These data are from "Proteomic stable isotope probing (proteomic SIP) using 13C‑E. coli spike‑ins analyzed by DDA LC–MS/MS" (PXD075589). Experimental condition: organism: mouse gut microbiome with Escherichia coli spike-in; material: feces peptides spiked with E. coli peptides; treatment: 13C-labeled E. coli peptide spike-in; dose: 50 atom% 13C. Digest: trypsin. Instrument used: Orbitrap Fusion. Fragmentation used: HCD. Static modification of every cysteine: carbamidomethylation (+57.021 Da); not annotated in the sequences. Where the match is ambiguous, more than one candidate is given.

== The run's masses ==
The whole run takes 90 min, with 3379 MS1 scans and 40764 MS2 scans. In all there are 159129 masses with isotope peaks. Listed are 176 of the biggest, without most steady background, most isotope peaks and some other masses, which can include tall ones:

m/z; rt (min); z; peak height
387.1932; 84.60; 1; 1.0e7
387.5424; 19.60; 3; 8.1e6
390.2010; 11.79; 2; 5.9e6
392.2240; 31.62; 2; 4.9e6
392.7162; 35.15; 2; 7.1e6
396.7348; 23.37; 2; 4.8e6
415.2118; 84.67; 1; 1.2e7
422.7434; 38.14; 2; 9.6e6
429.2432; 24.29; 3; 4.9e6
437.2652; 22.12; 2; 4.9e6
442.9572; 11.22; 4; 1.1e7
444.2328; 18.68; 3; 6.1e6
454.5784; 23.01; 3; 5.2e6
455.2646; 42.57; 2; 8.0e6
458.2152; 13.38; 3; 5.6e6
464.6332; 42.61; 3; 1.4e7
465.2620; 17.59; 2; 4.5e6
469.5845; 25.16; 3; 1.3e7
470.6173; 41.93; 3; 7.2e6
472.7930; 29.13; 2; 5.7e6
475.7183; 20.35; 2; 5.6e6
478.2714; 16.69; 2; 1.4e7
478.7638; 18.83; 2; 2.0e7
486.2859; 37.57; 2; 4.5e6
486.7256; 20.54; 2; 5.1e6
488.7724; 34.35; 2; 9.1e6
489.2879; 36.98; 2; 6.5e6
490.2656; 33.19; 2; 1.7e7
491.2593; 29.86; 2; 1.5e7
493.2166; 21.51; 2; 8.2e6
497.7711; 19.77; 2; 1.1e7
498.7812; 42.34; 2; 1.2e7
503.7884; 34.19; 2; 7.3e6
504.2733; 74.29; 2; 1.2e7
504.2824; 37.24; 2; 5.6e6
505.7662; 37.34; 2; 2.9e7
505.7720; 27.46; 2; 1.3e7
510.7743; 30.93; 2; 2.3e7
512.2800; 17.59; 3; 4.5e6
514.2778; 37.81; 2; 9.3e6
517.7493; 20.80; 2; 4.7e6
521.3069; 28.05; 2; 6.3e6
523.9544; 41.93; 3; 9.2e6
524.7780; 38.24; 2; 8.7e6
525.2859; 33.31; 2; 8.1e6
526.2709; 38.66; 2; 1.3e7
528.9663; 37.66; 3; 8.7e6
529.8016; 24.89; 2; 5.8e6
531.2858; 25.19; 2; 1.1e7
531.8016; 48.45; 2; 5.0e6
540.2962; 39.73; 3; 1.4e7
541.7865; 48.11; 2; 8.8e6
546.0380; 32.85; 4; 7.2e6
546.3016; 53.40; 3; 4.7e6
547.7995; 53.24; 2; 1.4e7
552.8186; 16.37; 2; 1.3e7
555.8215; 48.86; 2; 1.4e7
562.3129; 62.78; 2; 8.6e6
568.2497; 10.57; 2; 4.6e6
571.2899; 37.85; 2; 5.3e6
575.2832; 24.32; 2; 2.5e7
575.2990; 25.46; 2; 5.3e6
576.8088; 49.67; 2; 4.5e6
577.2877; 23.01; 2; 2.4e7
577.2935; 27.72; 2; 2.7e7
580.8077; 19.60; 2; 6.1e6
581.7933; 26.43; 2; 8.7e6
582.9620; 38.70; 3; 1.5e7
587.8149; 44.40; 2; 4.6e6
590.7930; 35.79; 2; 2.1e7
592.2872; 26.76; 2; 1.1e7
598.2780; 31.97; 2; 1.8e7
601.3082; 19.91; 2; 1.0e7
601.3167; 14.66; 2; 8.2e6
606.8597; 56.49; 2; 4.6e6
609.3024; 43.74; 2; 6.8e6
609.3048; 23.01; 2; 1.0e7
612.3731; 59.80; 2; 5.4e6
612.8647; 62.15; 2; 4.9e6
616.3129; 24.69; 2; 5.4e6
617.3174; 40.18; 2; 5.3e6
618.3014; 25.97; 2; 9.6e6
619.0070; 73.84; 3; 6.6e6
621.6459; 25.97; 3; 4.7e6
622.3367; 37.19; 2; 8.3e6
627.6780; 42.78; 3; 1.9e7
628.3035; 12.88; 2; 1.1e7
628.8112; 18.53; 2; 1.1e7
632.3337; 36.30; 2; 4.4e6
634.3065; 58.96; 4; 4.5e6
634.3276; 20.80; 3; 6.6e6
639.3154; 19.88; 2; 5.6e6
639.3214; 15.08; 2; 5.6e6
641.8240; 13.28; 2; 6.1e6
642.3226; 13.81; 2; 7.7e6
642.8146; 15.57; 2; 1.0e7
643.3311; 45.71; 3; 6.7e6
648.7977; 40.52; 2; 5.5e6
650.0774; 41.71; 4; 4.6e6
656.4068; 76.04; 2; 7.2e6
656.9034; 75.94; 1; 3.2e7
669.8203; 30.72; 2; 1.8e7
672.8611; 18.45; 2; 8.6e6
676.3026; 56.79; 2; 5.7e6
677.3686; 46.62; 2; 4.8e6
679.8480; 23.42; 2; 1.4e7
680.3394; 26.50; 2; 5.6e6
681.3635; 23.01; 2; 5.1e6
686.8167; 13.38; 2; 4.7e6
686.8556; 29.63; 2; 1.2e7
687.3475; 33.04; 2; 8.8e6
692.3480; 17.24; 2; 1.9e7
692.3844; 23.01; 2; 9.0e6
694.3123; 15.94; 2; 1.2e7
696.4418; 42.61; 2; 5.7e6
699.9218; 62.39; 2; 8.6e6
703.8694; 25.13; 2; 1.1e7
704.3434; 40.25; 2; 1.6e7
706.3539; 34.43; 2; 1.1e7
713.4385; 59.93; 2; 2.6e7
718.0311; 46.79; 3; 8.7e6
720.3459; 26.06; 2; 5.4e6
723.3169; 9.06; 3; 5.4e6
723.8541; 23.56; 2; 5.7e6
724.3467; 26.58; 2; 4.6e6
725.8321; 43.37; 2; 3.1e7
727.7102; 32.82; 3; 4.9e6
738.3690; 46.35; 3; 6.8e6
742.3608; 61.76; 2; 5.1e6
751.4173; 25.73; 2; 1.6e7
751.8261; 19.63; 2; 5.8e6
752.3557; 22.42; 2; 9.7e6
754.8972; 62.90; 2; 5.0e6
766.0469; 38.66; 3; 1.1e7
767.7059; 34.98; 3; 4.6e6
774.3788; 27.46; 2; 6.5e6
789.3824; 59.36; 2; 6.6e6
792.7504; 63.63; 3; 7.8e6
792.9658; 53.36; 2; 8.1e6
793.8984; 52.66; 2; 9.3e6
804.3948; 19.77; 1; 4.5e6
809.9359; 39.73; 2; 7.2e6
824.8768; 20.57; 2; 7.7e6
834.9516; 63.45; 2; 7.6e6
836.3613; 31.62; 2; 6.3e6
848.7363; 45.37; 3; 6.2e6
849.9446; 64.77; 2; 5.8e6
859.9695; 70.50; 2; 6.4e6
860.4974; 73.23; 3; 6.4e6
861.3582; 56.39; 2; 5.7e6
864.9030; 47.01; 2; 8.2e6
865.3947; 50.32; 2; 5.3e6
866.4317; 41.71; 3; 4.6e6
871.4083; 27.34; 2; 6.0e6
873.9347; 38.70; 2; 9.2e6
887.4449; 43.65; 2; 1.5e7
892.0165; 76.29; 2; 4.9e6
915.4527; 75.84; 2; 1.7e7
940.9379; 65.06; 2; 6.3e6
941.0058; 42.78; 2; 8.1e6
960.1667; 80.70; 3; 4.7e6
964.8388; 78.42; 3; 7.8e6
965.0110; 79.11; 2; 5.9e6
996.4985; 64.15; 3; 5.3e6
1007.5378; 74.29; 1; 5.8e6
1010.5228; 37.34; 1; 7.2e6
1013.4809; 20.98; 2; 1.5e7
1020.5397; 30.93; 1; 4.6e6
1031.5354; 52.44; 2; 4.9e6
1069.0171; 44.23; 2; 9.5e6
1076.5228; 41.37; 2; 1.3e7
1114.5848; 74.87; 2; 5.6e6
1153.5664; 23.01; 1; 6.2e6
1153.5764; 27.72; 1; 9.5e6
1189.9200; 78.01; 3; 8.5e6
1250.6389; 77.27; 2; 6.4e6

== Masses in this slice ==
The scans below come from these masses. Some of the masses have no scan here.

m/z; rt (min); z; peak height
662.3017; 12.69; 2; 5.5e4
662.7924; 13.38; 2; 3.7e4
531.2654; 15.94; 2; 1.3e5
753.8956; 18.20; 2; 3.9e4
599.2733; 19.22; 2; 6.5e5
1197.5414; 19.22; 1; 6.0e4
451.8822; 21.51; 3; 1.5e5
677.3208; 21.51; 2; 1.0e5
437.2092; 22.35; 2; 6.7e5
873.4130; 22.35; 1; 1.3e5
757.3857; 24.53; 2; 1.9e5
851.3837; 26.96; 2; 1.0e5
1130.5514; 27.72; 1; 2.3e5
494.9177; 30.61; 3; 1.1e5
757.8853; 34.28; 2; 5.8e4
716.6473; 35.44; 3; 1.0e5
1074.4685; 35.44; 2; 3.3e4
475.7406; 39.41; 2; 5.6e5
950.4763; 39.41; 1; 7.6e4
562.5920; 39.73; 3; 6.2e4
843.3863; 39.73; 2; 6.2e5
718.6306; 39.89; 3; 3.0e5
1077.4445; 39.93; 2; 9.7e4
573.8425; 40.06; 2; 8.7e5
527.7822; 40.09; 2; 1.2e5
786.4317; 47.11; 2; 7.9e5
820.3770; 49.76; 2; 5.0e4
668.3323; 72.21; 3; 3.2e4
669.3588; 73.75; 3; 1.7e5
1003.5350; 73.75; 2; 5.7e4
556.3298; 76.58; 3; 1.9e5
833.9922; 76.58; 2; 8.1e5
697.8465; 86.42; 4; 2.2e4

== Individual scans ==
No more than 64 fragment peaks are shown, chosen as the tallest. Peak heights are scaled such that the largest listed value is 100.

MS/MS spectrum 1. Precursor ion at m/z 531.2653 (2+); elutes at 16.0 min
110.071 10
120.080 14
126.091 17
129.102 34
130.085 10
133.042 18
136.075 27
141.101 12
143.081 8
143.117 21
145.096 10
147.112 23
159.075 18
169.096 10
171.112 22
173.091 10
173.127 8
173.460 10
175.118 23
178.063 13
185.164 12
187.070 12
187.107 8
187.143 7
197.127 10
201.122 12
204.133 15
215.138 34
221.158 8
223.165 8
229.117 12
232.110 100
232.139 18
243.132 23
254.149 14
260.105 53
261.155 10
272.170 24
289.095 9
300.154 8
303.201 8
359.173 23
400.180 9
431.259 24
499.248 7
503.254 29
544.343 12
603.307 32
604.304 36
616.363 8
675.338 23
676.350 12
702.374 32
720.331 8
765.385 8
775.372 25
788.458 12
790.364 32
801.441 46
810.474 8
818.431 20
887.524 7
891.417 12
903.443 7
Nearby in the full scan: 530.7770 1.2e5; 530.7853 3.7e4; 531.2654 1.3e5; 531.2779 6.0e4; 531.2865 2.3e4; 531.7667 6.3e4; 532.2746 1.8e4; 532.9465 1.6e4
ID: GTLDATGVDGR (medium)
Explained peaks: b2 159.08 | y1 175.12 | y2 232.14 | b3-H2O 254.15 | y5 503.25 | y6 604.30 | y7 675.34 | y8 790.36 | y9 903.44

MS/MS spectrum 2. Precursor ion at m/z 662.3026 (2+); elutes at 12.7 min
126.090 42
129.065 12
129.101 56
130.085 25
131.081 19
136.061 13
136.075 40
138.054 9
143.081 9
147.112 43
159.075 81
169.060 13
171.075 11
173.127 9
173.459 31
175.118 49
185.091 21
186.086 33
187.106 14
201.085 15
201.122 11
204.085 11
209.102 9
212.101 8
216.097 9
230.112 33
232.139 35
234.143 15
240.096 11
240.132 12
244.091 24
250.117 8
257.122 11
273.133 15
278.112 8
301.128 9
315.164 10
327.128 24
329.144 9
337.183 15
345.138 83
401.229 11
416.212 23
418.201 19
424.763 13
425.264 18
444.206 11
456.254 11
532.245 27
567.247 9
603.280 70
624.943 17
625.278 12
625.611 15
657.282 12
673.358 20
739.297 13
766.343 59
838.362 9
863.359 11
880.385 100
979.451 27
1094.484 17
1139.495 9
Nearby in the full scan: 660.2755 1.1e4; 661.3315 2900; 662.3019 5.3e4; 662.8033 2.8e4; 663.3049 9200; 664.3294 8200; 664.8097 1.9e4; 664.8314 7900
ID: TGADVNYANGEGR (high)
Explained peaks: int(GA) 129.07 | a2 131.08 | Imm-Y 136.08 | b2 159.08 | y1 175.12 | int(AN) 186.09 | b3-H2O 212.10 | b3 230.11 | y2 232.14 | int(GAD) 244.09 | int(NY-CO) 250.12 | int(NY) 278.11 | b4-H2O 327.13 | int(DVN) 329.14 | b4 345.14 | a5 416.21 | y4 418.20 | b5 444.21 | y5 532.25 | y6 603.28 | y7 766.34 | y8-NH3 863.36 | y8 880.39 | y9 979.45 | y10 1094.48

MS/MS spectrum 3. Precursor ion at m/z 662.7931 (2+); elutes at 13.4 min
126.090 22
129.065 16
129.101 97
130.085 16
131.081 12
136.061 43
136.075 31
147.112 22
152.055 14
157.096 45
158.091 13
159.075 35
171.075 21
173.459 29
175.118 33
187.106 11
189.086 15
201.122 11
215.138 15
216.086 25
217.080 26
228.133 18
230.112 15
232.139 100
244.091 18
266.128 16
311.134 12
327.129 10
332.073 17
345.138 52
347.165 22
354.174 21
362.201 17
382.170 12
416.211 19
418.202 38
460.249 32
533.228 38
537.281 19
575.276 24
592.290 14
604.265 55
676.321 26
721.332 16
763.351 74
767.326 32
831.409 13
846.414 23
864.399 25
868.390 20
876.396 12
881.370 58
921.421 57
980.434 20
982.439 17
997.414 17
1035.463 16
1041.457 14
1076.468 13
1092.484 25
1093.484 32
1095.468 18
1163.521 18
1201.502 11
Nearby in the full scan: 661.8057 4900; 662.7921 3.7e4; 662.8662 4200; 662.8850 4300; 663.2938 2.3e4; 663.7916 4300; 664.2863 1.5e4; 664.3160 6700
Relative to scan 2, the neutral mass is about 0.98 Da heavier. Shared peaks include that scan's b2, b3, b4, y1, y2 and y4. Moved by the same mass: scan 2's y5 to 533.23, y6 to 604.27, y7 to 767.33, y8 to 881.37, y9 to 980.43.
ID: TGADVNYAN[Deamidated]GEGR (high)
Explained peaks: a2 131.08 | Imm-Y 136.08 | y1-NH3 158.09 | b2 159.08 | y1 175.12 | b3 230.11 | y2 232.14 | int(GAD) 244.09 | b4-H2O 327.13 | b4 345.14 | y4 418.20 | y5 533.23 | y6 604.27 | y7 767.33 | y8 881.37 | y9 980.43 | y10 1095.47

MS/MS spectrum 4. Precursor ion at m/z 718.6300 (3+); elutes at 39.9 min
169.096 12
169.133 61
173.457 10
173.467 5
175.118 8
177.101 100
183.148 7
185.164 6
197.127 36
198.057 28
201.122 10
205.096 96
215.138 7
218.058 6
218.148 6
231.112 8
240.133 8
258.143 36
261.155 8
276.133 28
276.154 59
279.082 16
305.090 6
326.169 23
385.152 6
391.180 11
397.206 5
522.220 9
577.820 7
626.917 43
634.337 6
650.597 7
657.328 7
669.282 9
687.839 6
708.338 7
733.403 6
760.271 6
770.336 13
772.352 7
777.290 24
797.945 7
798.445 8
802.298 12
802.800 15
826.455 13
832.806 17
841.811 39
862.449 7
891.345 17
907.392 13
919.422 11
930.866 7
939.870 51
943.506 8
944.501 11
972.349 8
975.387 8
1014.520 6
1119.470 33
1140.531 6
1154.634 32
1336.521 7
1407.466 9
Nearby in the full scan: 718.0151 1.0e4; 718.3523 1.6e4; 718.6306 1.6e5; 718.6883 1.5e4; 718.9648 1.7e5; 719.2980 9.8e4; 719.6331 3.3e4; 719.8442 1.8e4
ID: GFAPVEGCGCPDHTFMDEK (high)
Explained peaks: int(AP) 169.10 | int(PV-CO) 169.13 | a2 177.10 | int(PV) 197.13 | b2 205.10 | int(GC) 218.06 | y2-H2O 258.14 | b3 276.13 | y2 276.15 | int(PVE) 326.17 | y3 391.18 | int(APVE) 397.21 | y4 522.22 | y16+++ 626.92 | y17+++ 650.60 | y5 669.28 | y6 770.34 | y13++ 777.29 | y14-H2O++ 832.81 | y14++ 841.81 | y15++ 891.35 | y7 907.39 | y17++ 975.39 | y9 1119.47 | y11 1336.52

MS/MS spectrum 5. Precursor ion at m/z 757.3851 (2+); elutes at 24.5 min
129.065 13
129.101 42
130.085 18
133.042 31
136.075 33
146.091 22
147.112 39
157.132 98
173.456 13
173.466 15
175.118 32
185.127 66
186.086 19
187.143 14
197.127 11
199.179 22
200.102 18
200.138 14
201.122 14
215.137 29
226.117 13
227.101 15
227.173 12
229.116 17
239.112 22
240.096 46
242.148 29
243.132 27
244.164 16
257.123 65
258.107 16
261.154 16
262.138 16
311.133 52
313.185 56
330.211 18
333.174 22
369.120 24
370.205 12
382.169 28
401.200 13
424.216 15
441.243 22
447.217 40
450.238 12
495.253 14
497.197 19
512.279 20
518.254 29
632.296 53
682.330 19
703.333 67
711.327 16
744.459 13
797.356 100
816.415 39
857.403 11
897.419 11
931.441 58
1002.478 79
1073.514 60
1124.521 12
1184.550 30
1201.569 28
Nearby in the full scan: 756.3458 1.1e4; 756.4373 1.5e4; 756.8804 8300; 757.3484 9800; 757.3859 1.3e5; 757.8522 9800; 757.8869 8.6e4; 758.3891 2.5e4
ID: ALQQAADLANANADK (high)
Explained peaks: y1-H2O 129.10 | y1-NH3 130.09 | y1 147.11 | a2 157.13 | b2 185.13 | int(AN) 186.09 | int(QA) 200.10 | int(DL-CO) 201.12 | int(DL) 229.12 | int(LQ) 242.15 | int(QQ) 257.12 | int(AAD) 258.11 | y2 262.14 | b3 313.19 | y3 333.17 | int(LQQ) 370.21 | b4-NH3 424.22 | b4 441.24 | y4 447.22 | b5-NH3 495.25 | b5 512.28 | y5 518.25 | y6 632.30 | y7 703.33 | y8 816.42 | y9 931.44 | y10 1002.48 | y11 1073.51 | y12-NH3 1184.55 | y12 1201.57

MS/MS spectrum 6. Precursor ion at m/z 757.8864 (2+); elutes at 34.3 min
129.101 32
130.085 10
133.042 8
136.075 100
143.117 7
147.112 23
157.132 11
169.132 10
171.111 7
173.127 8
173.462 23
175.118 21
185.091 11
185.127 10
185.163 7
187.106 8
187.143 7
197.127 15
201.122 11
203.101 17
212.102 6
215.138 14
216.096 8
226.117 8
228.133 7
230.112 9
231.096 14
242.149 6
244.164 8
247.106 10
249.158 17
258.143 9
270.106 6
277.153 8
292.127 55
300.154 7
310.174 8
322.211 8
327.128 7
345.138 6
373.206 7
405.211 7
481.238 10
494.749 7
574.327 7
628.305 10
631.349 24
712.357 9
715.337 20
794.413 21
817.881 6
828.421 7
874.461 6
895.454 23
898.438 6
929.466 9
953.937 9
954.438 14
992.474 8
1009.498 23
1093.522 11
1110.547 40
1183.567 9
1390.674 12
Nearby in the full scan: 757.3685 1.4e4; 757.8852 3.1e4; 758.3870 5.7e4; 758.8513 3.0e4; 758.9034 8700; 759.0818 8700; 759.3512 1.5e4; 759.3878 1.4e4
ID: GAYITNTYGANTLR (high)
Explained peaks: Imm-Y 136.08 | y1 175.12 | b3 292.13 | b4 405.21 | y5 574.33 | y6 631.35 | y7 794.41 | y8 895.45 | y9-NH3 992.47 | y9 1009.50 | y10-NH3 1093.52 | y10 1110.55

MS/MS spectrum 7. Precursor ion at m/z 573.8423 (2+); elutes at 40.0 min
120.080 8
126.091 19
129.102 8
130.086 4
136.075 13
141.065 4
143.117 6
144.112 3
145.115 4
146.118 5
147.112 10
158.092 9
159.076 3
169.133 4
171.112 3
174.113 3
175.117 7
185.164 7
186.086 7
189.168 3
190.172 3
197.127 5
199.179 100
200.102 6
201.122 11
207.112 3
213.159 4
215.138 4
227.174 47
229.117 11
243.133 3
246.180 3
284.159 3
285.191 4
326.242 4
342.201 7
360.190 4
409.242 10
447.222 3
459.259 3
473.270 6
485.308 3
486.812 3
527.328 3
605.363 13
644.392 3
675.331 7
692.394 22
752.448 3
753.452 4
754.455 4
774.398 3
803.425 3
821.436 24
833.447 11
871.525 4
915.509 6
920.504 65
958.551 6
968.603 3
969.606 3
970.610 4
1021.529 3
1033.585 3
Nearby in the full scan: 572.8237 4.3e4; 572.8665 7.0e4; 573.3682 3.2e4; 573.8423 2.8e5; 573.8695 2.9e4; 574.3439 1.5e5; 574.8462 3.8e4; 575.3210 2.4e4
ID: LIVESPVYVK (high)
Explained peaks: y1-H2O 129.10 | y1-NH3 130.09 | Imm-Y 136.08 | y1 147.11 | int(PV-CO) 169.13 | int(IV-CO) 185.16 | int(PV) 197.13 | a2 199.18 | int(VE-CO) 201.12 | int(IV) 213.16 | b2 227.17 | int(VE) 229.12 | y2 246.18 | int(SPV) 284.16 | b3 326.24 | int(IVE) 342.20 | int(PVY) 360.19 | y3 409.24 | int(SPVY) 447.22 | int(PVYV) 459.26 | y5 605.36 | y6 692.39 | y7-H2O 803.43 | y7 821.44 | y8 920.50 | y9 1033.59

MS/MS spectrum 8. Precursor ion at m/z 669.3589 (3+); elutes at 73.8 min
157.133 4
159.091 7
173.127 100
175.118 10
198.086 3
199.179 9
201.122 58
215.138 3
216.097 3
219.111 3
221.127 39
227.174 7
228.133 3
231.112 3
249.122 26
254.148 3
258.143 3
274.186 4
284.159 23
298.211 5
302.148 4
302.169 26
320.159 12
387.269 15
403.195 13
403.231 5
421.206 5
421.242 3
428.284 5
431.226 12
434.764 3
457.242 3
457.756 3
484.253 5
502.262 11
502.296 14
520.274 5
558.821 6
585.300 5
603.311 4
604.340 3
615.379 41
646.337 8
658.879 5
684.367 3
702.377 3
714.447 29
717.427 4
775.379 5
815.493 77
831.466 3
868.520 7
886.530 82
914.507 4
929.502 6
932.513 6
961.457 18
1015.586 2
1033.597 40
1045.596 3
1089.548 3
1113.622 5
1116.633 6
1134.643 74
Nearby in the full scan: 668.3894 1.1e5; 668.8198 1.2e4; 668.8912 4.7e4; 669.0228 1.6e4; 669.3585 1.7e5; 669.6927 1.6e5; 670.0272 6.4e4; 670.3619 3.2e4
ID: KGGTFLLNTIWEGEELAK (fairly high)
Explained peaks: Imm-W 159.09 | y2-NH3 201.12 | b9-H2O++ 457.76 | b6 604.34 | y6 646.34 | b7 717.43 | y7 775.38 | b8 831.47 | b9-H2O 914.51 | b9 932.51 | y8 961.46 | b10 1045.60
Likely also present: TVTFATVIDIVR (2+), giving y1 175.12 | y2 274.19 | b3 302.17 | y3 387.27 | y4 502.30 | b5 520.27 | y5 615.38 | y6 714.45 | y7 815.49 | y8 886.53 | y9 1033.60 | y10 1134.64

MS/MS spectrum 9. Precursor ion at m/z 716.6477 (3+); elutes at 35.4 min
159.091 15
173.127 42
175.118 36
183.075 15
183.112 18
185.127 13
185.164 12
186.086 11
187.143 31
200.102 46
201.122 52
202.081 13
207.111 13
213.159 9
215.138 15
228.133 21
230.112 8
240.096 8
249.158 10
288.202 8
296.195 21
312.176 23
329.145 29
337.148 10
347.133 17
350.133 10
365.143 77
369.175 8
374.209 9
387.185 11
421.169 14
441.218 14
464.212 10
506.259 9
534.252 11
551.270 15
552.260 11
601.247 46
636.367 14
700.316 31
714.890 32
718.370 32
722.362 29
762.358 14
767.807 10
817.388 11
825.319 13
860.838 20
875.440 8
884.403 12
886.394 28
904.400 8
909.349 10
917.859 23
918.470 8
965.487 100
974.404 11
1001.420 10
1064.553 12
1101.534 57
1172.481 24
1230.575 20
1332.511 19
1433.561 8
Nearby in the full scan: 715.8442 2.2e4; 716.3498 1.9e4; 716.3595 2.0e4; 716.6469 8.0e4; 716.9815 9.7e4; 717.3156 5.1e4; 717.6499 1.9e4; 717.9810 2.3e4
ID: VTINADTTCGNDWVCEHR (high)
Explained peaks: Imm-W 159.09 | a2 173.13 | y1 175.12 | b2-H2O 183.11 | b2 201.12 | b3-H2O 296.20 | y2 312.18 | y3 441.22 | y4 601.25 | y5 700.32 | y12++ 767.81 | y13++ 825.32 | y14++ 860.84 | y6 886.39 | y15-NH3++ 909.35 | y15++ 917.86 | y16++ 974.40 | y7 1001.42 | y9 1172.48 | y10 1332.51 | y11 1433.56

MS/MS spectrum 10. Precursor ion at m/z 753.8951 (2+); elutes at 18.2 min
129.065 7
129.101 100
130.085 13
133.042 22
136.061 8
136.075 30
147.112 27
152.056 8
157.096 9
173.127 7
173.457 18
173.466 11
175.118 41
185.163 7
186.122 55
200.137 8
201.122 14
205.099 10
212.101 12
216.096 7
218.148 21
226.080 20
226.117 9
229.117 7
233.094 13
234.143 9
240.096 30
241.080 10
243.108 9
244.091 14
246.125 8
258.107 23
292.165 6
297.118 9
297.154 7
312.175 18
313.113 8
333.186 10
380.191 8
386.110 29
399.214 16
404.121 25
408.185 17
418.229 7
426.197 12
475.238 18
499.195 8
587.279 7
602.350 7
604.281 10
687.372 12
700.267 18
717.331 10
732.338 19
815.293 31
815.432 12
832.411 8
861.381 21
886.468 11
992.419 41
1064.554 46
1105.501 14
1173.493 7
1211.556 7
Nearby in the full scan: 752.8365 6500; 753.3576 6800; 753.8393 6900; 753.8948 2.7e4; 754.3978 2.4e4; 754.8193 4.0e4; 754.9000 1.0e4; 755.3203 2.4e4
ID: EQGKPYTTLAAEAK (fairly high)
Explained peaks: y1-H2O 129.10 | y1-NH3 130.09 | Imm-Y 136.08 | y1 147.11 | y2-H2O 200.14 | y2-NH3 201.12 | y2 218.15 | b2-H2O 240.10 | b2-NH3 241.08 | b2 258.11 | b3-H2O 297.12 | y4 418.23 | b4-NH3 426.20 | y6 602.35 | y10 1064.55

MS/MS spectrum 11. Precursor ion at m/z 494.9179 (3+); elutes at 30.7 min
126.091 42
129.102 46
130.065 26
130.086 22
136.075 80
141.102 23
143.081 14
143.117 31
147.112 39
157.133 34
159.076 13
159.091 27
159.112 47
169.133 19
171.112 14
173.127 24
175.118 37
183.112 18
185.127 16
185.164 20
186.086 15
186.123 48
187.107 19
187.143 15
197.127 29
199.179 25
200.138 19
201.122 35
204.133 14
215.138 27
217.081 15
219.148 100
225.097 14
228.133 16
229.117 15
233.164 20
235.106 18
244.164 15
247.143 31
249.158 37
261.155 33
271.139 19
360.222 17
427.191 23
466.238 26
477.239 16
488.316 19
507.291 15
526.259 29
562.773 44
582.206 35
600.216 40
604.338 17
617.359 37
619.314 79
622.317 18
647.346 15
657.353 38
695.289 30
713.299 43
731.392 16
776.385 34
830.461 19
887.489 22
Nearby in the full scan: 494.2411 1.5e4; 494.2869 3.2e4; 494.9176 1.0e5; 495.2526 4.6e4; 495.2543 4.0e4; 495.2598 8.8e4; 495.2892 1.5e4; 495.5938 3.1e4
ID: HTCGGSLITTSHVL (medium)
Explained peaks: y4++ 228.13 | b6-H2O 582.21 | b6 600.22 | y6 657.35 | b7-H2O 695.29 | b7 713.30

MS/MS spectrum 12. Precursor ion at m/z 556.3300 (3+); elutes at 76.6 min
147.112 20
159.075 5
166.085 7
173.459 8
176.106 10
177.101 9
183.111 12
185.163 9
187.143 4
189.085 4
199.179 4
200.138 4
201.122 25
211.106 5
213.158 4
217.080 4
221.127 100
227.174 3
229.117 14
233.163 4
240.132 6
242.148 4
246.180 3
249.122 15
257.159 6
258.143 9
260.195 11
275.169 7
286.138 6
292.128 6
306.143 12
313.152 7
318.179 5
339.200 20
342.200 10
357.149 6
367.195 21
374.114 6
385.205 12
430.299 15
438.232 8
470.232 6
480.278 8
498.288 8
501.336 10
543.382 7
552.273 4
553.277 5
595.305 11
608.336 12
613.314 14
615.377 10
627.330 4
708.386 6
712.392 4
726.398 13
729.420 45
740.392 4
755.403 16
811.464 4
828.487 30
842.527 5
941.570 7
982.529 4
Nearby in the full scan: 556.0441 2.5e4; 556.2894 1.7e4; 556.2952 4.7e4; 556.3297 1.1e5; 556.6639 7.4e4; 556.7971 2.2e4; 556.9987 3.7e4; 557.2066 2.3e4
ID: EVGVIDILVNNAGIIK (high)
Explained peaks: y1 147.11 | int(VI-CO) 185.16 | y3++ 187.14 | int(IL-CO) 199.18 | a2 201.12 | b2-H2O 211.11 | int(VI) 213.16 | int(IL) 227.17 | b2 229.12 | int(AGI) 242.15 | a3 258.14 | y2 260.20 | b3 286.14 | int(IDI) 342.20 | int(NNAG) 357.15 | b4-H2O 367.20 | b4 385.21 | y4 430.30 | b5-H2O 480.28 | b5 498.29 | y5 501.34 | b6-H2O 595.31 | b6 613.31 | y6 615.38 | b7-H2O 708.39 | y7-NH3 712.39 | b7 726.40 | y7 729.42 | y8-NH3 811.46 | y8 828.49 | y9 941.57

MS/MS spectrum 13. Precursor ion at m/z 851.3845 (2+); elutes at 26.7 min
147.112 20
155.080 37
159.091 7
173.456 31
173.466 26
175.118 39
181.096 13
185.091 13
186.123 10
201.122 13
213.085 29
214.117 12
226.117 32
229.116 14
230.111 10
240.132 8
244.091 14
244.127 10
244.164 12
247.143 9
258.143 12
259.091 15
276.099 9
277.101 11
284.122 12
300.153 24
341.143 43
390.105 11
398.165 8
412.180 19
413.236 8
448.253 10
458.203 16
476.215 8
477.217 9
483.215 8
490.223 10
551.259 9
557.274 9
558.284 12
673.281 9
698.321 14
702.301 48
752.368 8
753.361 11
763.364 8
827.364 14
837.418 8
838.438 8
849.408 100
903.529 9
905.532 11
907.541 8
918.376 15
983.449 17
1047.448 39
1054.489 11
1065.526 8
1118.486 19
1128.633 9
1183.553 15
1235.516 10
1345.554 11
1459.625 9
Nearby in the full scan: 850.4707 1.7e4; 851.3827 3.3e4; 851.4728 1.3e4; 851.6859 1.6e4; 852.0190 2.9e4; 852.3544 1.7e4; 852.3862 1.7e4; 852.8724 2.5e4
ID: ATAPDQAGYEFM[Oxidation]QTR (high)
Explained peaks: b2-H2O 155.08 | y1 175.12 | b3-H2O 226.12 | b3 244.13 | int(APD) 284.12 | int(PDQ) 341.14 | int(APDQ) 412.18 | y4 551.26 | y5 698.32 | y6-CH4SO 763.36 | y6 827.36 | y8-CH4SO 983.45 | y8 1047.45 | y9-CH4SO 1054.49 | y9 1118.49

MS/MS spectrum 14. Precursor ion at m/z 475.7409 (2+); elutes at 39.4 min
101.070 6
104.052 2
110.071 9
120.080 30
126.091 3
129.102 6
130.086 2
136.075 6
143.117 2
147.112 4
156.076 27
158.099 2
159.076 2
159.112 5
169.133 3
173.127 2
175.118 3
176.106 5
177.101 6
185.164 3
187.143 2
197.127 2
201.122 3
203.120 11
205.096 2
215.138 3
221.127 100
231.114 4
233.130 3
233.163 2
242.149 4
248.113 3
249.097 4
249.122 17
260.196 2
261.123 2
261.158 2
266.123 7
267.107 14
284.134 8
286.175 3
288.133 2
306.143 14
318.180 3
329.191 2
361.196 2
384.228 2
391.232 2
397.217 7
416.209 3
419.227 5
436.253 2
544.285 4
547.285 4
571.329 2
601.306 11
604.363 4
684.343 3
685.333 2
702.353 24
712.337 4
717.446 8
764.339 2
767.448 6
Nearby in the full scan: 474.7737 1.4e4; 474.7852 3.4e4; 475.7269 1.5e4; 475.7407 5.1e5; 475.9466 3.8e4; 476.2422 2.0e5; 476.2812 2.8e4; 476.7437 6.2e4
ID: TFTGFLQH (high)
Explained peaks: Imm-Q 101.07 | Imm-H 110.07 | Imm-F 120.08 | y1 156.08 | int(TG) 159.08 | int(GF-CO) 177.10 | int(GF) 205.10 | a2 221.13 | b2-H2O 231.11 | int(FL-CO) 233.16 | int(LQ) 242.15 | b2 249.12 | int(FL) 261.16 | y2-H2O 266.12 | y2-NH3 267.11 | y2 284.13 | int(FTG-H2O) 288.13 | int(FTG) 306.14 | int(GFL) 318.18 | y3 397.22 | y7-H2O++ 416.21 | int(TGFL) 419.23 | y4 544.29 | y5 601.31 | y6-H2O 684.34 | y6-NH3 685.33 | y6 702.35

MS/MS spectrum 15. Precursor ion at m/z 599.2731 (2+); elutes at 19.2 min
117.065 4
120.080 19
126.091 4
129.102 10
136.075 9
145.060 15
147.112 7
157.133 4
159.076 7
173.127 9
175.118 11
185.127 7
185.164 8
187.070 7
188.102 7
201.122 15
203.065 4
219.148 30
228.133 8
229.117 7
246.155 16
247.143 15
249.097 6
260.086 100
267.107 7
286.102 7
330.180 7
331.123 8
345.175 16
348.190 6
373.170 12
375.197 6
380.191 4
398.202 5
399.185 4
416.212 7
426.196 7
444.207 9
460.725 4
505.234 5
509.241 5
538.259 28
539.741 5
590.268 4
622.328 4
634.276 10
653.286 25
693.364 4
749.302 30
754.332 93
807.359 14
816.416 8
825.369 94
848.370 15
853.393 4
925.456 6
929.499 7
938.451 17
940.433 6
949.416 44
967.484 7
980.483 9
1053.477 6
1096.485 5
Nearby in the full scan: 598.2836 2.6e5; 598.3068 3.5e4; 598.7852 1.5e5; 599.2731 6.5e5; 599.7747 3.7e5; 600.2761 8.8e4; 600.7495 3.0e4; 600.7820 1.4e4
ID: SGDLATDYEAR (high)
Explained peaks: a2 117.07 | Imm-Y 136.08 | b2 145.06 | int(LA-CO) 157.13 | y1 175.12 | int(LA) 185.13 | int(DL-CO) 201.12 | int(DL) 229.12 | y2 246.16 | b3 260.09 | a4 345.18 | b4 373.17 | y3 375.20 | a5 416.21 | b5-H2O 426.20 | b5 444.21 | y8-H2O++ 460.73 | y4 538.26 | parent-H2O++ 590.27 | y5 653.29 | y6 754.33 | y7-H2O 807.36 | y7 825.37 | y8 938.45 | y9 1053.48

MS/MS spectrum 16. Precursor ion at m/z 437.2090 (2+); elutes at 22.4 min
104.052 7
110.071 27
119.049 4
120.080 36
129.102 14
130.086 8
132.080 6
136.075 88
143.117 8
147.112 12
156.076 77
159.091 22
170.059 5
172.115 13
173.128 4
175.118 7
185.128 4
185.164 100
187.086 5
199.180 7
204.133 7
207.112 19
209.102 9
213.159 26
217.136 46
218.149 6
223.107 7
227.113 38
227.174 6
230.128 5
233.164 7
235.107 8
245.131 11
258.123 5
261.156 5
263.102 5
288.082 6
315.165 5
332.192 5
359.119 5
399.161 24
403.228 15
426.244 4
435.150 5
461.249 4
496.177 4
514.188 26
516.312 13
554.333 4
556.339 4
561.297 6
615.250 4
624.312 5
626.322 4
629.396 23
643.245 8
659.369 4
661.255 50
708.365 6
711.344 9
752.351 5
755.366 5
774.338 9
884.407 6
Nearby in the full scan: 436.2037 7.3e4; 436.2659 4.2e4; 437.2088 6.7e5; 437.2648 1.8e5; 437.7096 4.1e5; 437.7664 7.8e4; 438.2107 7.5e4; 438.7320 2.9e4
ID: VLFDGDAH (high)
Explained peaks: Imm-H 110.07 | Imm-F 120.08 | y1 156.08 | a2 185.16 | y2-H2O 209.10 | b2 213.16 | y2 227.11 | int(LF-CO) 233.16 | int(FD-CO) 235.11 | int(LF) 261.16 | int(FD) 263.10 | int(DGD) 288.08 | int(DGDA) 359.12 | y4 399.16 | int(FDGD) 435.15 | y5-H2O 496.18 | y5 514.19 | y6-H2O 643.25 | y6 661.26 | y7 774.34

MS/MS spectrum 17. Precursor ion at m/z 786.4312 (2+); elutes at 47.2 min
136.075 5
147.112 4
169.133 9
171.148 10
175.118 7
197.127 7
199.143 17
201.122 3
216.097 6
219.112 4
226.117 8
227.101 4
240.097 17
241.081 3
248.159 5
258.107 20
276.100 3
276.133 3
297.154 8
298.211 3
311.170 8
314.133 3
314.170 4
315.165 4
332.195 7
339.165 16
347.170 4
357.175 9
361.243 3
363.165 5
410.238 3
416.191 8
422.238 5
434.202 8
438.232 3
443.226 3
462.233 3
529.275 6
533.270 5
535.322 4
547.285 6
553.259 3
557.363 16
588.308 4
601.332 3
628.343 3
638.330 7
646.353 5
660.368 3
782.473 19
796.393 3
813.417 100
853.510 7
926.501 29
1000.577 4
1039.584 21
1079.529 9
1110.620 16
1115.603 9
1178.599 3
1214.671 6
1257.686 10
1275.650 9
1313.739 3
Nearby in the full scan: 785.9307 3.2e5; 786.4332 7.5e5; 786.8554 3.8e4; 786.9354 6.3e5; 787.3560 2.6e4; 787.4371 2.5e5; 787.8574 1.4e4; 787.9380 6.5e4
ID: VSQFALLPQGQVER (high)
Explained peaks: y1 175.12 | b3-H2O 297.15 | int(ALL) 298.21 | b3 315.17 | int(FAL) 332.20 | int(QVE-H2O) 339.17 | int(QFA) 347.17 | int(QVE) 357.18 | int(SQF) 363.17 | int(SQFA) 434.20 | b4 462.23 | b5 533.27 | y5 588.31 | b6-H2O 628.34 | b6 646.35 | y7-NH3 796.39 | y7 813.42 | y8 926.50 | y9 1039.58 | y10 1110.62 | y11 1257.69

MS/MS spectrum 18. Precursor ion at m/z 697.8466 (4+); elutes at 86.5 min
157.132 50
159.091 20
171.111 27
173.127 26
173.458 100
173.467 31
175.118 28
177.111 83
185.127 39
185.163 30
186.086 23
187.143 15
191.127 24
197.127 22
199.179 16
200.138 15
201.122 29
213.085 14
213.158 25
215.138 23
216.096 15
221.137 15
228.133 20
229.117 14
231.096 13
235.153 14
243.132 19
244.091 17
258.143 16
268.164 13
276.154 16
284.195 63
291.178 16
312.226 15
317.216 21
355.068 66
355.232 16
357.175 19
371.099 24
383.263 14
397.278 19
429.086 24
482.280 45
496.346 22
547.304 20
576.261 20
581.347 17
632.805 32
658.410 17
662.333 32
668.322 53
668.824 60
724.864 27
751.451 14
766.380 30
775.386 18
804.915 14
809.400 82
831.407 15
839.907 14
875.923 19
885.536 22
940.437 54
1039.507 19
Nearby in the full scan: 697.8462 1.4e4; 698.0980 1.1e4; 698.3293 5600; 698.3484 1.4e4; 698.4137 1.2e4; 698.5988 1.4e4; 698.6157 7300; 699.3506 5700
ID: IDQGHHAGTAYLALTEAVMFDSAIEK (high)
Explained peaks: a2 201.12 | b2 229.12 | y2-H2O 258.14 | y2 276.15 | b3 357.18 | y5 547.30 | b11++ 576.26 | b12++ 632.81 | y6 662.33 | b13++ 668.32 | b13++ M+1 668.82 | b14++ 724.86 | b15-H2O++ 766.38 | b15++ 775.39 | y7 809.40 | b16++ 839.91 | y8 940.44 | y9 1039.51

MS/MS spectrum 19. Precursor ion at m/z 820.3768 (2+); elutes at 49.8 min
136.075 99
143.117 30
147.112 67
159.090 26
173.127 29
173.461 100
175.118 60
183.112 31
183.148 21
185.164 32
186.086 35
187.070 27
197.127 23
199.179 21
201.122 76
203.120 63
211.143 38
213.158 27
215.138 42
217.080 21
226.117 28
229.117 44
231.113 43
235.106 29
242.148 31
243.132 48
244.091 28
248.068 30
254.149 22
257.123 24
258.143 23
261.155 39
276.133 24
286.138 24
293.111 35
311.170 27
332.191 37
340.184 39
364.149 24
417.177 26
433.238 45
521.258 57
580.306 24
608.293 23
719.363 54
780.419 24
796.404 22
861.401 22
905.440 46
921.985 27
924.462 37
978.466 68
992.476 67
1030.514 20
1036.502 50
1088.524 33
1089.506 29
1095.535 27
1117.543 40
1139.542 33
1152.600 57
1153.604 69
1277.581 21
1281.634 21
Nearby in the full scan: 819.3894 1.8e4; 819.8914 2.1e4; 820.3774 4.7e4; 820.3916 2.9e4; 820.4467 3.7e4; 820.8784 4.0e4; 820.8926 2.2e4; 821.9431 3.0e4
ID: AGFSCSSYSLFTANK (high)
Explained peaks: Imm-Y 136.08 | y1 147.11 | y2 261.16 | b3 276.13 | y3 332.19 | y4 433.24 | y5 580.31 | y7 780.42 | y9 1030.51 | y10 1117.54 | y11 1277.58

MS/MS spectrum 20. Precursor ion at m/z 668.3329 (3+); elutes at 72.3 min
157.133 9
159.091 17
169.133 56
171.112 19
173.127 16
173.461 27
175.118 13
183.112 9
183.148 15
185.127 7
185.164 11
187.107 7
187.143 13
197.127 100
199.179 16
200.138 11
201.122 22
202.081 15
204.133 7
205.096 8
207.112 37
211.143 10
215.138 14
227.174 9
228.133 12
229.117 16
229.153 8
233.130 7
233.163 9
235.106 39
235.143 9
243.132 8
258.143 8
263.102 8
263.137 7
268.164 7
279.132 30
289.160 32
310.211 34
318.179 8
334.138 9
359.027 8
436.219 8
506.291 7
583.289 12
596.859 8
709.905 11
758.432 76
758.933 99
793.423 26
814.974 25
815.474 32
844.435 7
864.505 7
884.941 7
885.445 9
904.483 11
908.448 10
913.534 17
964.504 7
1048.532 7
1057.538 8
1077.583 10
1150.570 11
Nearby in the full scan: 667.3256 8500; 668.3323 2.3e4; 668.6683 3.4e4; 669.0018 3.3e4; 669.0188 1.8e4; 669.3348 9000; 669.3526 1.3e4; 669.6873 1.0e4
ID: YAVEDFKEIDPIFGTMK (fairly high)
Explained peaks: a2 207.11 | b2 235.11 | y4 436.22 | y5 583.29 | y7 793.42 | y15++ 884.94 | y15++ M+1 885.45 | y8 908.45 | y10 1150.57

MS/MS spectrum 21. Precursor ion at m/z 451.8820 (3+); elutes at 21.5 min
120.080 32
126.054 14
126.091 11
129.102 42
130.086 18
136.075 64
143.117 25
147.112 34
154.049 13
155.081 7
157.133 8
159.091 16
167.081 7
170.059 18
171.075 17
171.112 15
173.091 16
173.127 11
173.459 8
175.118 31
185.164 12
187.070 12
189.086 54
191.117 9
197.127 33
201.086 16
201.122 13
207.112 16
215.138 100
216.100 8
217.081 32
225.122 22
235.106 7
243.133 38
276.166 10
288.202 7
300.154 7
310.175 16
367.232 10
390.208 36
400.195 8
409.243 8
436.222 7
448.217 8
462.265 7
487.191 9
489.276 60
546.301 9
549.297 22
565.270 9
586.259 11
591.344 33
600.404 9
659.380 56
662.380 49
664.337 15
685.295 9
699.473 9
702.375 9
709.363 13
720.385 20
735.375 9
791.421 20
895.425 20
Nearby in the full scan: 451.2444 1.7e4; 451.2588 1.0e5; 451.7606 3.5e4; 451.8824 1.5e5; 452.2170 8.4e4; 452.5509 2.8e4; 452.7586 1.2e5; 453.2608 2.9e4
ID: SEELGEYHVYK (high)
Explained peaks: y1-H2O 129.10 | y1-NH3 130.09 | Imm-Y 136.08 | y1 147.11 | a2 189.09 | b2 217.08 | int(ELG) 300.15 | y2 310.18 | int(YHV) 400.20 | y3 409.24 | y7++ 448.22 | int(GEYH) 487.19 | y4 546.30 | y5 709.36 | y7 895.43

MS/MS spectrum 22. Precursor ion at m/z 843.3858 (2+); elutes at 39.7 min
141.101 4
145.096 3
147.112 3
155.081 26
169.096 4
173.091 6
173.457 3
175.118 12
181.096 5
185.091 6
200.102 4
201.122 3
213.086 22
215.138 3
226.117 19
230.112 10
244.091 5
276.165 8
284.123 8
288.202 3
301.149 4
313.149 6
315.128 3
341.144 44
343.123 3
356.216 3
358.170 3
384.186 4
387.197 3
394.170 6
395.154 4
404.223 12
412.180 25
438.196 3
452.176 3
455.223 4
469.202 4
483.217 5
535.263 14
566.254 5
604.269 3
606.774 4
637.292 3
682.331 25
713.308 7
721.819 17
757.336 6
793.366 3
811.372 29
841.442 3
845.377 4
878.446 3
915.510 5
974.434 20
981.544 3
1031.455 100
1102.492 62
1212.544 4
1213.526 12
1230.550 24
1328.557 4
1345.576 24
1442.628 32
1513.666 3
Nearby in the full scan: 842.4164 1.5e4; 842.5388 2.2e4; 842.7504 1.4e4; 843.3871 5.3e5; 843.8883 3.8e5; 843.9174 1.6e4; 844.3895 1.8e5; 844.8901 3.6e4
Against scan 13, the neutral mass is about 16.00 Da lighter. The peaks in common include scan 13's y1. Moved by the same mass: that scan's y4 to 535.26, y5 to 682.33, y6 to 811.37, y8 to 1031.46, y9 to 1102.49.
ID: ATAPDQAGYEFMQTR (high)
Explained peaks: int(AP-CO) 141.10 | a2 145.10 | b2-H2O 155.08 | int(AP) 169.10 | b2 173.09 | y1 175.12 | int(PD-CO) 185.09 | int(QA) 200.10 | int(PD) 213.09 | b3-H2O 226.12 | int(QT) 230.11 | int(DQ) 244.09 | y2 276.17 | int(APD) 284.12 | int(DQA) 315.13 | int(PDQ) 341.14 | y3-NH3 387.20 | y3 404.22 | int(APDQ) 412.18 | b5-H2O 438.20 | int(PDQAG) 469.20 | y4 535.26 | b6-H2O 566.25 | y10-H2O++ 606.77 | b7-H2O 637.29 | y5 682.33 | y12-NH3++ 713.31 | y12++ 721.82 | y13++ 757.34 | y6-H2O 793.37 | y6 811.37 | y7 974.43 | y8 1031.46 | y9 1102.49 | y10-H2O 1212.54 | y10-NH3 1213.53 | y10 1230.55 | y11-NH3 1328.56 | y11 1345.58 | y12 1442.63 | y13 1513.67

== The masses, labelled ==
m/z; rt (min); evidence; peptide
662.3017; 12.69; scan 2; TGADVNYANGEGR
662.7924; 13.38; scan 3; TGADVNYAN[Deamidated]GEGR
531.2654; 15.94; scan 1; GTLDATGVDGR (uncertain)
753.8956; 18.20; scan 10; EQGKPYTTLAAEAK
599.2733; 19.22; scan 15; SGDLATDYEAR
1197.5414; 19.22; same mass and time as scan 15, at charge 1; SGDLATDYEAR
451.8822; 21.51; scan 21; SEELGEYHVYK
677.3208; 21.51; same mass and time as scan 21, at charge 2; SEELGEYHVYK
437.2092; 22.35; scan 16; VLFDGDAH
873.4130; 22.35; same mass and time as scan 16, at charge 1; VLFDGDAH
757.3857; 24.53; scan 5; ALQQAADLANANADK
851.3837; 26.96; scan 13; ATAPDQAGYEFM[Oxidation]QTR
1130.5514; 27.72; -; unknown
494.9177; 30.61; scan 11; HTCGGSLITTSHVL (uncertain)
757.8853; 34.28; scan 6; GAYITNTYGANTLR
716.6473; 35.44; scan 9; VTINADTTCGNDWVCEHR
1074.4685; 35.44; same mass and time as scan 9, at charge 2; VTINADTTCGNDWVCEHR
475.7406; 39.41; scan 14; TFTGFLQH
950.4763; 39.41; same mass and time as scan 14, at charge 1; TFTGFLQH
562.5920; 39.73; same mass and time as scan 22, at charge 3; ATAPDQAGYEFMQTR
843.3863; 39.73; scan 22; ATAPDQAGYEFMQTR
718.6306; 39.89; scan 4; GFAPVEGCGCPDHTFMDEK
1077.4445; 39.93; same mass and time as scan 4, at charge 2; GFAPVEGCGCPDHTFMDEK
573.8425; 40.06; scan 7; LIVESPVYVK
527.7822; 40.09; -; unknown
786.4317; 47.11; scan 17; VSQFALLPQGQVER
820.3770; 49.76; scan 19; AGFSCSSYSLFTANK
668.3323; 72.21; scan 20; YAVEDFKEIDPIFGTMK
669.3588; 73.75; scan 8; KGGTFLLNTIWEGEELAK
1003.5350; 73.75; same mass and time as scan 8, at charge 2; KGGTFLLNTIWEGEELAK
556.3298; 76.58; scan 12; EVGVIDILVNNAGIIK
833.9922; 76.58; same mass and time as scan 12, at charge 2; EVGVIDILVNNAGIIK
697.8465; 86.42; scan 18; IDQGHHAGTAYLALTEAVMFDSAIEK